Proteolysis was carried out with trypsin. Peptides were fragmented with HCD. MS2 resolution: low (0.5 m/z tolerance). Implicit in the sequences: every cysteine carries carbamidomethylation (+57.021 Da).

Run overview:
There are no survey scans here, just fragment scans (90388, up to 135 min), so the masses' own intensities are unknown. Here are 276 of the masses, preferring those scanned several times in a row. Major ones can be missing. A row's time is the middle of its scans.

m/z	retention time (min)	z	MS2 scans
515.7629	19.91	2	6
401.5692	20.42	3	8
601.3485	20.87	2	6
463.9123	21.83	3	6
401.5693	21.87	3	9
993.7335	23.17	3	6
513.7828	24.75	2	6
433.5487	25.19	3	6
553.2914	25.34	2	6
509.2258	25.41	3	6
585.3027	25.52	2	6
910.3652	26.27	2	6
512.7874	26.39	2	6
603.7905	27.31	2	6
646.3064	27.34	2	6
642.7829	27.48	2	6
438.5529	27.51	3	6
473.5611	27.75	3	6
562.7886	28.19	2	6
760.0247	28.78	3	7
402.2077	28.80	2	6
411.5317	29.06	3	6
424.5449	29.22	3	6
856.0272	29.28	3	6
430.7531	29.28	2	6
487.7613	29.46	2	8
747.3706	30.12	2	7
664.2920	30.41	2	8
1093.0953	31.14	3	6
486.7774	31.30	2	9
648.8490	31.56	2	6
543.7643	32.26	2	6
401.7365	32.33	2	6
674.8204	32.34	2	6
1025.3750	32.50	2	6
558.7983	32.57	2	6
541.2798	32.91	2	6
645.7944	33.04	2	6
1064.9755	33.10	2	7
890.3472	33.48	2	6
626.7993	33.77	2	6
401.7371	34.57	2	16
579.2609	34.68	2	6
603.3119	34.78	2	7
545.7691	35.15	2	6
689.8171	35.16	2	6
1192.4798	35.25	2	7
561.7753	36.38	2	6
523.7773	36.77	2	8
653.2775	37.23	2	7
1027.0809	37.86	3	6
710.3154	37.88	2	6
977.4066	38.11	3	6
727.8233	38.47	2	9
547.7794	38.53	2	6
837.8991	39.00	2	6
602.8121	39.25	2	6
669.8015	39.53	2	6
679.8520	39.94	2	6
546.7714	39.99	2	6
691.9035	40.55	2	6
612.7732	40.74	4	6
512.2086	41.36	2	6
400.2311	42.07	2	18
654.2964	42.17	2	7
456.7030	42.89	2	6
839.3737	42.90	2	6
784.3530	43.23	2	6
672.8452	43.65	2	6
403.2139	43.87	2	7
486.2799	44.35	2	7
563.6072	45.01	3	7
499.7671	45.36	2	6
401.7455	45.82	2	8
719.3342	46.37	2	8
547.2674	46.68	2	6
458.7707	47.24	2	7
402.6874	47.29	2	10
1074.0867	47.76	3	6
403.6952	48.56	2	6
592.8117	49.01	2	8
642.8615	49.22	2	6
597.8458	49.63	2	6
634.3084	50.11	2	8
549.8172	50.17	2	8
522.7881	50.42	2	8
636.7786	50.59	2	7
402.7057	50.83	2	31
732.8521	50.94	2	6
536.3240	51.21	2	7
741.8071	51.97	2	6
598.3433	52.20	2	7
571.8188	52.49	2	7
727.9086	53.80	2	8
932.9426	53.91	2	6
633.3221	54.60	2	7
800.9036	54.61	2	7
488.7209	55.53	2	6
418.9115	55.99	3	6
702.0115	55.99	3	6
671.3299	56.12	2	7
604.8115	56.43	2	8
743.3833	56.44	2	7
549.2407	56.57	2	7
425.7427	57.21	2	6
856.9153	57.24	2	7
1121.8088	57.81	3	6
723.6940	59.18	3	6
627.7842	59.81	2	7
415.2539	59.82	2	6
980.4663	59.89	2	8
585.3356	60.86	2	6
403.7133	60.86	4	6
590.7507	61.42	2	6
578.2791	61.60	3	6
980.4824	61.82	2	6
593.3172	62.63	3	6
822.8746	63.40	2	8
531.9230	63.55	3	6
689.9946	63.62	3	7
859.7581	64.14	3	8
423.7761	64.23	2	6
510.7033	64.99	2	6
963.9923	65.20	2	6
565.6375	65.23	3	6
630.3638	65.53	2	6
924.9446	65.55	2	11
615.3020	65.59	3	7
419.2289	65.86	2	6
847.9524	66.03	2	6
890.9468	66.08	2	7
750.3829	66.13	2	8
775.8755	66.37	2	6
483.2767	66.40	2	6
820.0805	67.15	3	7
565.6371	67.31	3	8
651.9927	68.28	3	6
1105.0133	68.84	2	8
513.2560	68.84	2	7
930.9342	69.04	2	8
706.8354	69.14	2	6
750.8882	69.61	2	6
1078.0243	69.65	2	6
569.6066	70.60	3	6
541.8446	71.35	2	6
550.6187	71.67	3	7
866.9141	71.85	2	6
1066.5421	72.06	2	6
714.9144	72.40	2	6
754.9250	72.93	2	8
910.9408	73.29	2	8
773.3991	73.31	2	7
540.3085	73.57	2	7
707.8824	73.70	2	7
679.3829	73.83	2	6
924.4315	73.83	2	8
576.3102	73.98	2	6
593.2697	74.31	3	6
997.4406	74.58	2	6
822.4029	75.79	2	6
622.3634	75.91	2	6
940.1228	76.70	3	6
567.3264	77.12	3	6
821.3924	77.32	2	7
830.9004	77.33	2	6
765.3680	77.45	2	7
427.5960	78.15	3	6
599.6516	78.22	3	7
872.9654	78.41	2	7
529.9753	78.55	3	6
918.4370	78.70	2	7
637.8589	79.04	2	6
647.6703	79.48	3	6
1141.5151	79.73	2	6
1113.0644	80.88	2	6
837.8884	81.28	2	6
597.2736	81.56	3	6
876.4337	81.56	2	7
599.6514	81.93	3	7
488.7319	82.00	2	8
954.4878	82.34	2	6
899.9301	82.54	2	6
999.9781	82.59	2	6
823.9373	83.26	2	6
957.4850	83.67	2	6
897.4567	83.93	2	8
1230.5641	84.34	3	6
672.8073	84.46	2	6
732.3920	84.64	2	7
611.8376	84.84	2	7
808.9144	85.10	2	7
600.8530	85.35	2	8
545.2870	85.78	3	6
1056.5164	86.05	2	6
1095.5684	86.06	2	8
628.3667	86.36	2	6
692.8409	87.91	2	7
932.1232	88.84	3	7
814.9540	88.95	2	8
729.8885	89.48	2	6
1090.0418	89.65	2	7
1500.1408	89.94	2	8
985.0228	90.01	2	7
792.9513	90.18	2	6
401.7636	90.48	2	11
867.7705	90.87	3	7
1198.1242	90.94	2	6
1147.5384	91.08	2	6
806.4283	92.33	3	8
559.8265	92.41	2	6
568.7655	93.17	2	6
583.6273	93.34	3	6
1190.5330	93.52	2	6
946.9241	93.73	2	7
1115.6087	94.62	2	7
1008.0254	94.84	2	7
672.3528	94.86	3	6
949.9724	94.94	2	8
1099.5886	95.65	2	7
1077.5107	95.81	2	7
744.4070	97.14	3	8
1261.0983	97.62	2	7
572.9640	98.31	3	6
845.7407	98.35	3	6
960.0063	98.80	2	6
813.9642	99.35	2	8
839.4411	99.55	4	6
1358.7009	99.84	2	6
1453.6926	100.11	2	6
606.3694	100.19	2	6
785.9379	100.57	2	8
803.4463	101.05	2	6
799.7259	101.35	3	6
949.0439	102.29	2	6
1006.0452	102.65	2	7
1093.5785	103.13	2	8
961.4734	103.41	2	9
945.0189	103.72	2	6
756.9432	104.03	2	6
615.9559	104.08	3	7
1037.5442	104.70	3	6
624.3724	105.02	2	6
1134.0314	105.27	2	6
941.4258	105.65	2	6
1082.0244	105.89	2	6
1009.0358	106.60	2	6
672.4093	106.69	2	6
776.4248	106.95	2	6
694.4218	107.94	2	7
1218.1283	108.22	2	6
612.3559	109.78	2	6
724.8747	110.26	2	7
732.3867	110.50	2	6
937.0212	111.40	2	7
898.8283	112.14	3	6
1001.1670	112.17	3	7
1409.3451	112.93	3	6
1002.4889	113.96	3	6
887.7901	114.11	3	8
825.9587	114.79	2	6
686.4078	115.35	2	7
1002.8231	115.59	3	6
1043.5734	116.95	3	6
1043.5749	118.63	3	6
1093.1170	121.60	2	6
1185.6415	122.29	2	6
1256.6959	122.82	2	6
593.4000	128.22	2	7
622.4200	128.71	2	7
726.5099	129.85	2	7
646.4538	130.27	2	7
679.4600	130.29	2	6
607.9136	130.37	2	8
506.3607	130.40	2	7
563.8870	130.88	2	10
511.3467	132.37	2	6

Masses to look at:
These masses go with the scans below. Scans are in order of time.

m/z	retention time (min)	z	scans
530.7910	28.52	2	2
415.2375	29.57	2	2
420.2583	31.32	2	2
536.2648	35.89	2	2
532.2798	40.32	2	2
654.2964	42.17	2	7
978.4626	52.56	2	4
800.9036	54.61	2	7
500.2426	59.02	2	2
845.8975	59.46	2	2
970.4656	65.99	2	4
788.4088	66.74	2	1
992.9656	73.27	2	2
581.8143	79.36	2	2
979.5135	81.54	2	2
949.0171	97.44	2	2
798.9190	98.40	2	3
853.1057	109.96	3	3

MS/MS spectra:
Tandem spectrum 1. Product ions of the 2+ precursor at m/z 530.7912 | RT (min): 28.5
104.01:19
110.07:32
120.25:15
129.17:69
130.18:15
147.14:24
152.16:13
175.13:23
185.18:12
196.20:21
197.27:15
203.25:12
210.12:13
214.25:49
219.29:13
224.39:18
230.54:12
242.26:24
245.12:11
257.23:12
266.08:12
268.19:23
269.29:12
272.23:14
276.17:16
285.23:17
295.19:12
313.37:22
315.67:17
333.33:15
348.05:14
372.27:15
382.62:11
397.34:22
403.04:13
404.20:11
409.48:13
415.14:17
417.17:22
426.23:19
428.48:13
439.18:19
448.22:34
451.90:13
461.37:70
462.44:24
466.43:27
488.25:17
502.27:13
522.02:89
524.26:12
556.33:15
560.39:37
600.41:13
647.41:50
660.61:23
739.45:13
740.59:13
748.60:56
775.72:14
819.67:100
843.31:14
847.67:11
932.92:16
Peak assignments: {"175.13": "y1", "276.17": "y2", "333.33": "y3", "461.37": "y5", "560.39": "y6", "647.41": "y7", "748.60": "y8", "819.67": "y9", "242.26": "b2", "313.37": "b3", "600.41": "b6", "224.39": "b2-H2O", "295.19": "b3-H2O", "397.34": "b4-NH3", "214.25": "a2", "285.23": "a3", "522.02": "prec-H2O^2", "462.44": "y5 isotope"}
Assignment: QLATSVGAGTR
Confidence: 0.99

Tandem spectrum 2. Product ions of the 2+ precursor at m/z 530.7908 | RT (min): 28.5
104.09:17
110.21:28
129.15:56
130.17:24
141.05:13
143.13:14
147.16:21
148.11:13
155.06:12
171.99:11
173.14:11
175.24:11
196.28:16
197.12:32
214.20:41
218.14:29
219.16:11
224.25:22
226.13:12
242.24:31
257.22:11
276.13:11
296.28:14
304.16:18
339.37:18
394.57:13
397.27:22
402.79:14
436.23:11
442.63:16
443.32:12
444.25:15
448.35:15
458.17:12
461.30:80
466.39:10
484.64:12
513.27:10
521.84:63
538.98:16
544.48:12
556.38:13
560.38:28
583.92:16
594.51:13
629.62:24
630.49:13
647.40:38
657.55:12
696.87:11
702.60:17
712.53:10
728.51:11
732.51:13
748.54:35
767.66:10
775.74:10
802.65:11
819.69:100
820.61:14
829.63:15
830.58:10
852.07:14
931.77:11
Same precursor as scan 1 and at about the same time. Recurring here: scan 1's b2, y1, y2, y5, y6, y7, y8 and y9.
Peak assignments: {"175.24": "y1", "276.13": "y2", "461.30": "y5", "560.38": "y6", "647.40": "y7", "748.54": "y8", "819.69": "y9", "242.24": "b2", "657.55": "b7", "728.51": "b8", "443.32": "y5-H2O", "444.25": "y5-NH3", "224.25": "b2-H2O", "296.28": "b3-NH3", "397.27": "b4-NH3", "214.20": "a2", "521.84": "prec-H2O^2", "820.61": "y9 isotope"}
Assignment: QLATSVGAGTR
Confidence: 0.99

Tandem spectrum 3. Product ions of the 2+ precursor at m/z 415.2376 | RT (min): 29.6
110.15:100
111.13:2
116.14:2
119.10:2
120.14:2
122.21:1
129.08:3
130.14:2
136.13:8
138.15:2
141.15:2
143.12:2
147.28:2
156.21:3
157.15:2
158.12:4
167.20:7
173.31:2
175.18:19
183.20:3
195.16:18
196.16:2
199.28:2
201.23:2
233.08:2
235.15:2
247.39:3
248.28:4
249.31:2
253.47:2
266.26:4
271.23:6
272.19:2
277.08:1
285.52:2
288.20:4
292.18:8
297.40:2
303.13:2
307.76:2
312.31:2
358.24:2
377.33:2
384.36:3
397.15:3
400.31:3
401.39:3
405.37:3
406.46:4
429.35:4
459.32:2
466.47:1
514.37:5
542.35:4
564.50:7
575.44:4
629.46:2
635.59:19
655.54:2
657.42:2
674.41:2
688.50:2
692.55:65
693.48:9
Peak assignments: {"175.18": "y1", "401.39": "y3", "564.50": "y4", "635.59": "y5", "692.55": "y6", "195.16": "b2", "266.26": "b3", "429.35": "b4", "542.35": "b5", "384.36": "y3-NH3", "248.28": "b3-H2O", "167.20": "a2", "514.37": "a5", "136.13": "Imm-Y", "693.48": "y6 isotope"}
Assignment: HGAYLIR
Confidence: 0.99

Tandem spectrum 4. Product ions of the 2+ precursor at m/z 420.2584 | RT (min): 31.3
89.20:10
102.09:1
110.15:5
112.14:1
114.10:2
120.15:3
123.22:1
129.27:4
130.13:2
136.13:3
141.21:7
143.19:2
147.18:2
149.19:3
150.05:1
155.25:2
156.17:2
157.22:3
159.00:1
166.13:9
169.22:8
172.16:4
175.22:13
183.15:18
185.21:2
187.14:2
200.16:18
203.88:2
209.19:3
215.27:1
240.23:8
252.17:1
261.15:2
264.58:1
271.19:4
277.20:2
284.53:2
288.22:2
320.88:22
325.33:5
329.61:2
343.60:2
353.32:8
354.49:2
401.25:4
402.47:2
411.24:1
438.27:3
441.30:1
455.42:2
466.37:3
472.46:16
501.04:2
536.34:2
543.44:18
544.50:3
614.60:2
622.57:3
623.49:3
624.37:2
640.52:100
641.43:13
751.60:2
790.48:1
Peak assignments: {"175.22": "y1", "288.22": "y2", "401.25": "y3", "472.46": "y4", "543.44": "y5", "640.52": "y6", "320.88": "y6^2", "200.16": "b2", "157.22": "y1-H2O", "271.19": "y2-NH3", "455.42": "y4-NH3", "622.57": "y6-H2O", "751.60": "y7-NH3", "183.15": "b2-NH3", "172.16": "a2", "544.50": "y5 isotope", "641.43": "y6 isotope"}
Assignment: AQPAAIIR
Confidence: 0.95

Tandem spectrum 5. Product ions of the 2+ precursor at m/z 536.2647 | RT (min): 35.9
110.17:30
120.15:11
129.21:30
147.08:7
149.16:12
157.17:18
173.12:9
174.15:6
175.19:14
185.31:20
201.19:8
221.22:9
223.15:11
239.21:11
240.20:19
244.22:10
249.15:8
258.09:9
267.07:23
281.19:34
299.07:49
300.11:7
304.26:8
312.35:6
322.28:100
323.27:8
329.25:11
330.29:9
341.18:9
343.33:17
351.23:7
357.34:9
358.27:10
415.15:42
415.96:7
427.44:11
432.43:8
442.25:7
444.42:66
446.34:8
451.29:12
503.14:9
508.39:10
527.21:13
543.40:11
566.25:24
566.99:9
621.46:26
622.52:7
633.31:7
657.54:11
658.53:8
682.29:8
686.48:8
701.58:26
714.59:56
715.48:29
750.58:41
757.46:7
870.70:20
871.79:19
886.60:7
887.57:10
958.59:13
Peak assignments: {"175.19": "y1", "508.39": "y4", "621.46": "y5", "750.58": "y6", "887.57": "y7", "444.42": "y7^2", "185.31": "b2", "451.29": "b4", "157.17": "a2 or y1-H2O", "322.28": "y2 or b3", "110.17": "Imm-H", "120.15": "Imm-F", "622.52": "y5 isotope"}
Assignment: SPHEIADFR
Confidence: 0.99

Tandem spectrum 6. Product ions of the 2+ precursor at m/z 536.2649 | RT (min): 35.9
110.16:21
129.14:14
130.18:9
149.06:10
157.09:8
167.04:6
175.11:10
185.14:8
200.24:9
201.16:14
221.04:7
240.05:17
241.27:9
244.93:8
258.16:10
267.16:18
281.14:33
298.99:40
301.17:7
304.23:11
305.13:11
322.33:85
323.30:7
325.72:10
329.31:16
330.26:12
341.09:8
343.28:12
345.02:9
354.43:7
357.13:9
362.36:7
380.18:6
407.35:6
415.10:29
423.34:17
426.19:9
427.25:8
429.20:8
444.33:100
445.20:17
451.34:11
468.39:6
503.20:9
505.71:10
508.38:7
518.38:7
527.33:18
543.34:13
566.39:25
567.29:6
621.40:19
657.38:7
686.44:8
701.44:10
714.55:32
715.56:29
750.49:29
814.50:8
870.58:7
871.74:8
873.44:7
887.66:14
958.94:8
The same precursor as scan 5 and at about the same time. Shared peaks include that scan's b2, b4, y1, y4, y5, y7 and y7^2.
Peak assignments: {"175.11": "y1", "322.33": "y2", "508.38": "y4", "621.40": "y5", "887.66": "y7", "444.33": "y7^2", "185.14": "b2", "451.34": "b4", "870.58": "y7-NH3", "304.23": "b3-H2O", "423.34": "a4", "750.49": "y6 or b7", "527.33": "prec-H2O^2", "110.16": "Imm-H"}
Assignment: SPHEIADFR
Confidence: 0.99

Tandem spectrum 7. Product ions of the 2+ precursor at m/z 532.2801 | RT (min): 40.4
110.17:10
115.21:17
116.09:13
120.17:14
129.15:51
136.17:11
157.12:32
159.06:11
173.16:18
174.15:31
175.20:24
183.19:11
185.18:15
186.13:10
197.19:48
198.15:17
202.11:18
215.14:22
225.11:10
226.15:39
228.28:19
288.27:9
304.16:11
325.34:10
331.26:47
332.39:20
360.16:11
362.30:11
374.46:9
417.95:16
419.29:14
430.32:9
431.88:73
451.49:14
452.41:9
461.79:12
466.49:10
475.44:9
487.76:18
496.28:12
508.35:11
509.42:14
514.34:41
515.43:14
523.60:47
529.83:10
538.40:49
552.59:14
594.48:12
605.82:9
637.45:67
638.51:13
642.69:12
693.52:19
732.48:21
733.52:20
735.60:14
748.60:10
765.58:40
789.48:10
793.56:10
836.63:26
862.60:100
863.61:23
Peak assignments: {"175.20": "y1", "288.27": "y2", "451.49": "y3", "538.40": "y4", "637.45": "y5", "765.58": "y6", "862.60": "y7", "431.88": "y7^2", "475.44": "y8^2", "202.11": "b2", "157.12": "y1-H2O", "185.18": "b2-NH3", "508.35": "b5-H2O", "174.15": "a2", "523.60": "prec-H2O^2", "136.17": "Imm-Y", "638.51": "y5 isotope", "863.61": "y7 isotope"}
Assignment: NSPQVSYLR
Confidence: 0.99

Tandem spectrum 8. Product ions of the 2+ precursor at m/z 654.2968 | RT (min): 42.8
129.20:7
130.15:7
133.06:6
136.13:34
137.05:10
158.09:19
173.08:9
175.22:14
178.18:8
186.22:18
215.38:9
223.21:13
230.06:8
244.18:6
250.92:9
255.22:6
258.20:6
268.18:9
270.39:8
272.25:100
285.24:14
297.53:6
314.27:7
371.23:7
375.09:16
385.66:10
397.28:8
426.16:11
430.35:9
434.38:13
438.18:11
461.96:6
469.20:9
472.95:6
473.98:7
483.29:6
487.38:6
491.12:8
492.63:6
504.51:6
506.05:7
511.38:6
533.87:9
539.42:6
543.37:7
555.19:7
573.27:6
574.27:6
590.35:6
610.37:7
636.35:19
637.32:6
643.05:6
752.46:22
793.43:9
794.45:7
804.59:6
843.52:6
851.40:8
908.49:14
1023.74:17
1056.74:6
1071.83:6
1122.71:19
Peak assignments: {"175.22": "y1", "272.25": "y2", "752.46": "y6", "851.40": "y7", "908.49": "y8", "1122.71": "y10", "186.22": "b2", "285.24": "b3", "255.22": "y2-NH3", "268.18": "b3-NH3", "539.42": "b6-NH3", "158.09": "a2 or y1-NH3", "136.13": "Imm-Y"}
Assignment: NAVDGVYDSDPR
Confidence: 0.99

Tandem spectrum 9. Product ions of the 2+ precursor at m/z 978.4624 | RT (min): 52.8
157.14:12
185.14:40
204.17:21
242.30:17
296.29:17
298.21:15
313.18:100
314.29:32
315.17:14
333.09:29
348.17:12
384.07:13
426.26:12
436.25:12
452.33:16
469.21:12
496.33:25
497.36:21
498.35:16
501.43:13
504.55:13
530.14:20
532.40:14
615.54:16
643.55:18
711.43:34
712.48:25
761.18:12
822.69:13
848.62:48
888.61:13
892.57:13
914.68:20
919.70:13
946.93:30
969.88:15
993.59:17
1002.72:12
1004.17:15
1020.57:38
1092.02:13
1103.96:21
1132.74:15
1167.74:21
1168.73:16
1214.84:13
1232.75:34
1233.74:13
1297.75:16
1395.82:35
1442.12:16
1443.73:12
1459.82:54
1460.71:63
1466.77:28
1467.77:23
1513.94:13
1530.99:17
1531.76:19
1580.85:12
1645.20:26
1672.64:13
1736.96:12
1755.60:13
Peak assignments: {"204.17": "y2", "496.33": "y4", "711.43": "y6", "848.62": "y7", "1020.57": "y9", "1459.82": "y12", "822.69": "y14^2", "185.14": "b2", "313.18": "b3", "426.26": "b4", "497.36": "b5", "1460.71": "b13", "296.29": "b3-NH3", "643.55": "b6-NH3", "1443.73": "b13-NH3", "157.14": "a2"}
Assignment: ALQLAYEM(ox)TAHNTYEGK
Confidence: 0.99

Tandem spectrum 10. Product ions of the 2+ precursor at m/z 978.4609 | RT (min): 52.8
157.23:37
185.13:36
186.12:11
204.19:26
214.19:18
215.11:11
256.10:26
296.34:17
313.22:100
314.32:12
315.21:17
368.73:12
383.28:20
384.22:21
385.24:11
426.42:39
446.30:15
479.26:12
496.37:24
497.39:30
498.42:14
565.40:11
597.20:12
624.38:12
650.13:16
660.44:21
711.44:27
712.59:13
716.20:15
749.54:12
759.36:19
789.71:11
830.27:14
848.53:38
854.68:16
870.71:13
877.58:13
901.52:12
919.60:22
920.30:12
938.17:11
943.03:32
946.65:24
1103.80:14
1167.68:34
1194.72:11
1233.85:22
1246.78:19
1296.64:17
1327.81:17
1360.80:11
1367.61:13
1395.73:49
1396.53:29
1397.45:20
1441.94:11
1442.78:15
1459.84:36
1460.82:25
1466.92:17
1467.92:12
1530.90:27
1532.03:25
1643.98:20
Same precursor as scan 9 and at about the same time. Recurring here: scan 9's b4, b5, b13, y2, y4, y6, y7 and y12.
Peak assignments: {"204.19": "y2", "496.37": "y4", "711.44": "y6", "848.53": "y7", "919.60": "y8", "1167.68": "y10", "1296.64": "y11", "1459.84": "y12", "1530.90": "y13", "1643.98": "y14", "943.03": "y16^2", "185.13": "b2", "313.22": "b3", "426.42": "b4", "497.39": "b5", "660.44": "b6", "1460.82": "b13", "315.21": "y3-H2O", "901.52": "y8-H2O", "296.34": "b3-NH3", "1442.78": "b13-H2O", "157.23": "a2", "712.59": "y6 isotope", "1532.03": "y13 isotope"}
Assignment: ALQLAYEM(ox)TAHNTYEGK
Confidence: 0.99

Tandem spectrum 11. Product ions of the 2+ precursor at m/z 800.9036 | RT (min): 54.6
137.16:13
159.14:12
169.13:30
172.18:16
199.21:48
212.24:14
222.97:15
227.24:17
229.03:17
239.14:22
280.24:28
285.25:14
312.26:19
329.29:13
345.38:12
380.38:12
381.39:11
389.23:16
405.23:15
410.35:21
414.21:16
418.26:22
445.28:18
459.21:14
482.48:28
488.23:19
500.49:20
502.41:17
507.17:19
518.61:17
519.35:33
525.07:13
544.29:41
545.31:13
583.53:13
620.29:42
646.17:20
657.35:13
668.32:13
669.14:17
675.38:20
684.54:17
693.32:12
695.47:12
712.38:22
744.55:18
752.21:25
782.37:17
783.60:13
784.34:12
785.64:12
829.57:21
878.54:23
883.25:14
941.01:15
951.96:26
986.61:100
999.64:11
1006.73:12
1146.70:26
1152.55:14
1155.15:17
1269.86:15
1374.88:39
Peak assignments: -
Assignment: unassigned

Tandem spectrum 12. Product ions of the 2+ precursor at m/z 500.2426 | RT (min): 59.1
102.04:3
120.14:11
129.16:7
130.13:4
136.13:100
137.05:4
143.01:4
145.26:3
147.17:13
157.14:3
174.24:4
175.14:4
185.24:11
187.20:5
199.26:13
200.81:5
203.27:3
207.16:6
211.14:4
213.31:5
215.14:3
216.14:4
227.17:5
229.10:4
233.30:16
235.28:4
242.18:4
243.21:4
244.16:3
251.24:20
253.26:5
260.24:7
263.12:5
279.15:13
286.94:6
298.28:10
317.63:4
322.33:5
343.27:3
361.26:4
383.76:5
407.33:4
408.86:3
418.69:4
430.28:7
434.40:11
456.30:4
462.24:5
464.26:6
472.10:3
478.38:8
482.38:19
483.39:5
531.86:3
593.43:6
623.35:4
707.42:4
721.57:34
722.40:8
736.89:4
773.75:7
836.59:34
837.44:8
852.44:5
Peak assignments: {"147.17": "y1", "260.24": "y2", "478.38": "y4", "721.57": "y7", "836.59": "y8", "279.15": "b2", "129.16": "y1-H2O", "251.24": "a2", "120.14": "Imm-F", "837.44": "y8 isotope"}
Assignment: YDGADAFLK
Confidence: 0.99

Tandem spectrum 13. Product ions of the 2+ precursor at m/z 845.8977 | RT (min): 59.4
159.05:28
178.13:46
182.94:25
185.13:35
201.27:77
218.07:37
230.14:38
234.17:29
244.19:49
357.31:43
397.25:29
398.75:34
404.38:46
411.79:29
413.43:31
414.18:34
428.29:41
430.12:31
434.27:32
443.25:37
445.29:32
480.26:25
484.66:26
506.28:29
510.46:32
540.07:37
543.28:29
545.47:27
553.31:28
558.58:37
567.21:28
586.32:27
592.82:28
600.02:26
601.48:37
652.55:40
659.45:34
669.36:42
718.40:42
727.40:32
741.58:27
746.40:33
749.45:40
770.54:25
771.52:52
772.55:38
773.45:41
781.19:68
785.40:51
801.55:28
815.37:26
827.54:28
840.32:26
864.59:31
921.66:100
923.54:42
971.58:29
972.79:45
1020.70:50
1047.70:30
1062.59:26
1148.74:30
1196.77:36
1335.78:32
Peak assignments: {"434.27": "y4", "749.45": "y7", "864.59": "y8", "921.66": "y9", "1020.70": "y10", "1148.74": "y11", "357.31": "b3", "543.28": "b5", "770.54": "b7", "827.54": "b8", "201.27": "a2"}
Assignment: DIQDAQVGDTLTGSDR
Confidence: 0.90

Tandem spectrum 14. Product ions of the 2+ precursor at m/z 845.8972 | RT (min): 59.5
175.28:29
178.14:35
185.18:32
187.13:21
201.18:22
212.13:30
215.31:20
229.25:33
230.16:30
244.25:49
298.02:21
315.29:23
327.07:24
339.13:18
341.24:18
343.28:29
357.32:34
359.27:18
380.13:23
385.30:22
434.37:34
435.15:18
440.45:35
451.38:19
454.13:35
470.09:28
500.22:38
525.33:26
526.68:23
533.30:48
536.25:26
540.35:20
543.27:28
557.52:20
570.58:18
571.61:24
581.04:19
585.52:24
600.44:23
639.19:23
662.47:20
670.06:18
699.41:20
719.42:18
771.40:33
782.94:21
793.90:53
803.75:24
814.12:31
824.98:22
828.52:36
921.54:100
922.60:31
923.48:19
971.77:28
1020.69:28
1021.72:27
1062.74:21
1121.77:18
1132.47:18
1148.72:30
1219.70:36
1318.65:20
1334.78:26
The same precursor as scan 13 and at about the same time. Recurring here: scan 13's b3, b5, y4, y9, y10 and y11.
Peak assignments: {"175.28": "y1", "434.37": "y4", "921.54": "y9", "1020.69": "y10", "1148.72": "y11", "1219.70": "y12", "1334.78": "y13", "229.25": "b2", "357.32": "b3", "543.27": "b5", "359.27": "y3-H2O", "525.33": "b5-H2O", "201.18": "a2", "922.60": "y9 isotope"}
Assignment: DIQDAQVGDTLTGSDR
Confidence: 0.99

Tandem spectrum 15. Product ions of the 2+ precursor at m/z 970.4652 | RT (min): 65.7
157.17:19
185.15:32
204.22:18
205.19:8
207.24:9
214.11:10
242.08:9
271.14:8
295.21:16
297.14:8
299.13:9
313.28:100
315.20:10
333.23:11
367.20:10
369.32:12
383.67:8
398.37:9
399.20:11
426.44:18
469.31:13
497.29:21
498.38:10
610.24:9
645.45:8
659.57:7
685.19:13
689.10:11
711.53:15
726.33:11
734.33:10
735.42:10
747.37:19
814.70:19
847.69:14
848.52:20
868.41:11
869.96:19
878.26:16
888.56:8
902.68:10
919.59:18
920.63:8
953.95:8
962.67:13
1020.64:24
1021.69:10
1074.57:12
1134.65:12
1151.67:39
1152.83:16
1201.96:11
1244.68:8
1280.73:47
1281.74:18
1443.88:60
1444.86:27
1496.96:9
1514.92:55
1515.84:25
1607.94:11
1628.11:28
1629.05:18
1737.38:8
Compared with scan 10, this peptide measures about 15.99 Da lighter. Recurring here: scan 10's b2, b3, b4, y2, y6, y7 and y8. Moved by the same mass: that scan's b13 to 1444.86, y10 to 1151.67, y11 to 1280.73, y12 to 1443.88, y13 to 1514.92.
Peak assignments: {"204.22": "y2", "333.23": "y3", "711.53": "y6", "848.52": "y7", "919.59": "y8", "1020.64": "y9", "1151.67": "y10", "1280.73": "y11", "1443.88": "y12", "1514.92": "y13", "814.70": "y14^2", "185.15": "b2", "313.28": "b3", "426.44": "b4", "920.63": "b8", "1021.69": "b9", "1444.86": "b13", "1607.94": "b14", "1134.65": "y10-NH3", "902.68": "b8-H2O", "888.56": "b16-H2O^2", "398.37": "a4", "1152.83": "y10 isotope", "1281.74": "y11 isotope", "1515.84": "y13 isotope"}
Assignment: ALQLAYEMTAHNTYEGK
Confidence: 0.99

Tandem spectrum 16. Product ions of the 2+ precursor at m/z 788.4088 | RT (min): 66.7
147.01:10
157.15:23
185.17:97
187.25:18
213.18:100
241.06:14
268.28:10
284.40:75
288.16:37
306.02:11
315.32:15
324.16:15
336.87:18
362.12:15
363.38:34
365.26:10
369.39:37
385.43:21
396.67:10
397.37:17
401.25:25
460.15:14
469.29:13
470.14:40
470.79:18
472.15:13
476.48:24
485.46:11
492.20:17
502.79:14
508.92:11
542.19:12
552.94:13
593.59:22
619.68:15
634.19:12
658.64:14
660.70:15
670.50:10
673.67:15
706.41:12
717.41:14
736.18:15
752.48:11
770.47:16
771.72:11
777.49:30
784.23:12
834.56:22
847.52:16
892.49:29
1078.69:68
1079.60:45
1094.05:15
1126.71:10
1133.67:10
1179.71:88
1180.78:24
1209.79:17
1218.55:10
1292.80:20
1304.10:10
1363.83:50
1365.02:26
Peak assignments: {"363.38": "y3", "706.41": "y6", "777.49": "y7", "892.49": "y8", "1078.69": "y10", "1179.71": "y11", "1292.80": "y12", "1363.83": "y13", "213.18": "b2", "284.40": "b3", "397.37": "b4", "369.39": "a4", "1079.60": "y10 isotope", "1180.78": "y11 isotope", "1365.02": "y13 isotope"}
Assignment: LVAITGEDALTETDK
Confidence: 0.99

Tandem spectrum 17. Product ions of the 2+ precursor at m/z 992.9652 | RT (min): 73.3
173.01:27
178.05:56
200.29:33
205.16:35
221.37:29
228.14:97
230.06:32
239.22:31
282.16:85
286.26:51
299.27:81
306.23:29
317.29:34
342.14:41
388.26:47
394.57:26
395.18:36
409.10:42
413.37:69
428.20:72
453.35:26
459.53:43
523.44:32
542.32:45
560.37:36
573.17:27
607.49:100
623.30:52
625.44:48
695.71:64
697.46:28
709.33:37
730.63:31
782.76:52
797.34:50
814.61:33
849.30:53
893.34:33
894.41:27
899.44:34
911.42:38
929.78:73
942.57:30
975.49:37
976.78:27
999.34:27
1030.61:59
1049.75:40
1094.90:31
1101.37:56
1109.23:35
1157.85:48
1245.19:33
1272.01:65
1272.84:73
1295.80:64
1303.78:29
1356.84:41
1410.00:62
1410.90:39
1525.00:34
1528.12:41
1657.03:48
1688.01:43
Peak assignments: {"395.18": "y3", "607.49": "y5", "1410.00": "y13", "228.14": "b2", "299.27": "b3", "976.78": "y9-H2O", "282.16": "b3-NH3", "200.29": "a2", "1410.90": "y13 isotope"}
Assignment: NLAYNDDANGQDSVITFK
Confidence: 0.90

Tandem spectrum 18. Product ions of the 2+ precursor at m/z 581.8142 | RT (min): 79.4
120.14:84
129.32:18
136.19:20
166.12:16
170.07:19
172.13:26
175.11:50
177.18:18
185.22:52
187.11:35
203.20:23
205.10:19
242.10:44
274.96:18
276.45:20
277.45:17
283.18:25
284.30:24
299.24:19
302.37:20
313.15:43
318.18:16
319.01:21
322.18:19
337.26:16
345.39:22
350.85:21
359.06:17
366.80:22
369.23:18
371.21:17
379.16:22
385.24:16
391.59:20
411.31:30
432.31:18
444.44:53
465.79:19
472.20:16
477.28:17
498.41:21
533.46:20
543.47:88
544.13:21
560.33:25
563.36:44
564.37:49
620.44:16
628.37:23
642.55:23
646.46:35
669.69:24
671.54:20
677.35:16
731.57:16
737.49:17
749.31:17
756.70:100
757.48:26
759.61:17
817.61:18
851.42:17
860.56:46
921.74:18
Peak assignments: {"345.39": "y3", "444.44": "y4", "543.47": "y5", "642.55": "y6", "756.70": "y7", "203.20": "b2", "620.44": "b6", "185.22": "b2-H2O", "242.10": "b3-H2O", "175.11": "a2 or y1", "120.14": "Imm-F"}
Assignment: DSGFNVVVGLR
Confidence: 0.99

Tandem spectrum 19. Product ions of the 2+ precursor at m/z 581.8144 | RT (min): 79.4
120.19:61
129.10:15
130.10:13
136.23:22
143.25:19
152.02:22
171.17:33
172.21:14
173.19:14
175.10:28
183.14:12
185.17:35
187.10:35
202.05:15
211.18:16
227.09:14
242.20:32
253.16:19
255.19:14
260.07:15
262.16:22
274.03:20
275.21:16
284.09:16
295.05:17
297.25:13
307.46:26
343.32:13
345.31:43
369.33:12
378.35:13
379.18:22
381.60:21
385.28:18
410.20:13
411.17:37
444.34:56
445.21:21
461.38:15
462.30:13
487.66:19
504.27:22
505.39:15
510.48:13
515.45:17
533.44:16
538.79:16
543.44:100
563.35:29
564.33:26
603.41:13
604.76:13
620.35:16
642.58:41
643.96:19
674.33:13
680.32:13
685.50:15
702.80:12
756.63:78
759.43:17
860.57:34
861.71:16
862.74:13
The same precursor as scan 18 and at about the same time. The peaks in common include scan 18's b6, y3, y4, y5, y6 and y7.
Peak assignments: {"345.31": "y3", "444.34": "y4", "543.44": "y5", "642.58": "y6", "756.63": "y7", "260.07": "b3", "620.35": "b6", "185.17": "b2-H2O", "242.20": "b3-H2O", "504.27": "b5-NH3", "603.41": "b6-NH3", "175.10": "y1 or a2", "379.18": "a4 or y7^2", "120.19": "Imm-F", "445.21": "y4 isotope"}
Assignment: DSGFNVVVGLR
Confidence: 0.99

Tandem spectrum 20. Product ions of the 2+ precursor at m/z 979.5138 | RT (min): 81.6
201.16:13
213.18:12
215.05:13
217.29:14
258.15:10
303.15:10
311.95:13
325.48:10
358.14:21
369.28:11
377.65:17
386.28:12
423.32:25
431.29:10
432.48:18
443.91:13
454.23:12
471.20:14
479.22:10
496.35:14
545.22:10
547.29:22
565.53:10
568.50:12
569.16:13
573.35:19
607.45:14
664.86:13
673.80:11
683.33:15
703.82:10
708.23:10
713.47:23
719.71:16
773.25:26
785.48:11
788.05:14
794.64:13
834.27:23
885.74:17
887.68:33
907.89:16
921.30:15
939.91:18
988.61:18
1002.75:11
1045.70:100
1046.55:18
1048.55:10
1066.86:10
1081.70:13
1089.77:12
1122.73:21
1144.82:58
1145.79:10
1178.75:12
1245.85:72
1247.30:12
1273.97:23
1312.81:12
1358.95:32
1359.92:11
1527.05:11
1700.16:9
Peak assignments: {"303.15": "y2", "432.48": "y3", "547.29": "y4", "887.68": "y7", "988.61": "y8", "1045.70": "y9", "1144.82": "y10", "1245.85": "y11", "1358.95": "y12", "713.47": "b7", "1527.05": "b15", "454.23": "b5-H2O", "1046.55": "y9 isotope", "1145.79": "y10 isotope", "1359.92": "y12 isotope"}
Assignment: ELATGQLTVGTNLIDEQR
Confidence: 0.99

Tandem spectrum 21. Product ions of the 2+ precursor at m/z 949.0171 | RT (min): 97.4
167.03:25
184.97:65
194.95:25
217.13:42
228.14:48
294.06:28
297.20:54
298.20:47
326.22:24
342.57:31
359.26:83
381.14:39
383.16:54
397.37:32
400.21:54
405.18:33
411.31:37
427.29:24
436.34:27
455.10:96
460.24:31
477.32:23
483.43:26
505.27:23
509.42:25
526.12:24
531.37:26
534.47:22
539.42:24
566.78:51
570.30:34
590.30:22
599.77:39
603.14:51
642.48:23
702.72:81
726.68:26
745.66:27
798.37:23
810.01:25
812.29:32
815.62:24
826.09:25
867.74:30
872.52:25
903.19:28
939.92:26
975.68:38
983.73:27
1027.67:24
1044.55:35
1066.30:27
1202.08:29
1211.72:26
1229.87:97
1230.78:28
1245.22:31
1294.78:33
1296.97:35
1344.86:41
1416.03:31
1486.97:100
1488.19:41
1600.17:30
Peak assignments: {"359.26": "y3", "460.24": "y4", "702.72": "y6", "815.62": "y7", "1229.87": "y11", "1344.86": "y12", "1416.03": "y13", "1486.97": "y14", "1600.17": "y15", "411.31": "b4", "1211.72": "y11-H2O", "167.03": "b2-H2O", "939.92": "prec-H2O^2", "1230.78": "y11 isotope"}
Assignment: IAILAADGVEEIELTSPR
Confidence: 0.99

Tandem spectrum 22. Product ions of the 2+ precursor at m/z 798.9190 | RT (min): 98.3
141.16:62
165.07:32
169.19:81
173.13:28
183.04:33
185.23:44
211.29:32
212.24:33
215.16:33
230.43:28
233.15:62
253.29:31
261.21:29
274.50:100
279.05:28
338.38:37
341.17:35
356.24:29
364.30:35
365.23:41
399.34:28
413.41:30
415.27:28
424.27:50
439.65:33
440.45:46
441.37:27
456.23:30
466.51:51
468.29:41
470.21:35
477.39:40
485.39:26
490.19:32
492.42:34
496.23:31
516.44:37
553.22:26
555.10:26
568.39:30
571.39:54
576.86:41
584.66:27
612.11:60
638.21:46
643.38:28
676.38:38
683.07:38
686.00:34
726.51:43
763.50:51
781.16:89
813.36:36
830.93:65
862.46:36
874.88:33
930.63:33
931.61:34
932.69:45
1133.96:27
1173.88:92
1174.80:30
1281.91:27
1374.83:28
Peak assignments: {"274.50": "y2", "830.93": "y7", "931.61": "y8", "466.51": "y8^2", "1173.88": "y10", "261.21": "b2", "424.27": "b3", "553.22": "b4", "233.15": "a2", "1174.80": "y10 isotope"}
Assignment: M(ox)LYELTQLVTDVR
Confidence: 0.99

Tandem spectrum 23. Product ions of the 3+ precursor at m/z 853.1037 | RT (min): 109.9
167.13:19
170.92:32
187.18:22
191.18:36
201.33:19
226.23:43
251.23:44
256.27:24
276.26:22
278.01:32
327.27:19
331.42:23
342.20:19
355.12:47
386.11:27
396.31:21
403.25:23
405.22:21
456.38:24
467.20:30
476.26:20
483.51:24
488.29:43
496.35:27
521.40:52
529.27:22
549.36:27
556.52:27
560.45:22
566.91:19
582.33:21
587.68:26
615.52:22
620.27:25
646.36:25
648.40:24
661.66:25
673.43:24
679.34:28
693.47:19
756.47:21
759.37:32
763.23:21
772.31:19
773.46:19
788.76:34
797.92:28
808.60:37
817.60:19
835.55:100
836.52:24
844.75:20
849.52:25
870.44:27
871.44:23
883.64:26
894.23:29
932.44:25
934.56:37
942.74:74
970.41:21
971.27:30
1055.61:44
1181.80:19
Peak assignments: {"521.40": "y4", "620.27": "y5", "934.56": "y8", "808.60": "y15^2", "170.92": "b3^2", "673.43": "b6", "772.31": "b7", "942.74": "b9", "1055.61": "b10"}
Assignment: LPEFDAVVALPGAETLGEQVAQM(ox)R
Confidence: 0.90

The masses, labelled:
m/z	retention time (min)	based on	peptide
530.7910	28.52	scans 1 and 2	QLATSVGAGTR
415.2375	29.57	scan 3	HGAYLIR
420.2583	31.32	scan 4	AQPAAIIR
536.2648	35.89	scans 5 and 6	SPHEIADFR
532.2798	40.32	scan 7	NSPQVSYLR
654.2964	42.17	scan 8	NAVDGVYDSDPR
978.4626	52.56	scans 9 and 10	ALQLAYEM(ox)TAHNTYEGK
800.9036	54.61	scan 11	unassigned
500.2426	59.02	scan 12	YDGADAFLK
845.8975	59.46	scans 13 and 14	DIQDAQVGDTLTGSDR
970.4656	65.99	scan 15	ALQLAYEMTAHNTYEGK
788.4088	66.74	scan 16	LVAITGEDALTETDK
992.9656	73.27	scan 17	NLAYNDDANGQDSVITFK
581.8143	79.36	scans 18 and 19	DSGFNVVVGLR
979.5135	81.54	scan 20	ELATGQLTVGTNLIDEQR
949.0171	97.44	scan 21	IAILAADGVEEIELTSPR
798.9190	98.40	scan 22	M(ox)LYELTQLVTDVR
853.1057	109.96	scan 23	LPEFDAVVALPGAETLGEQVAQM(ox)R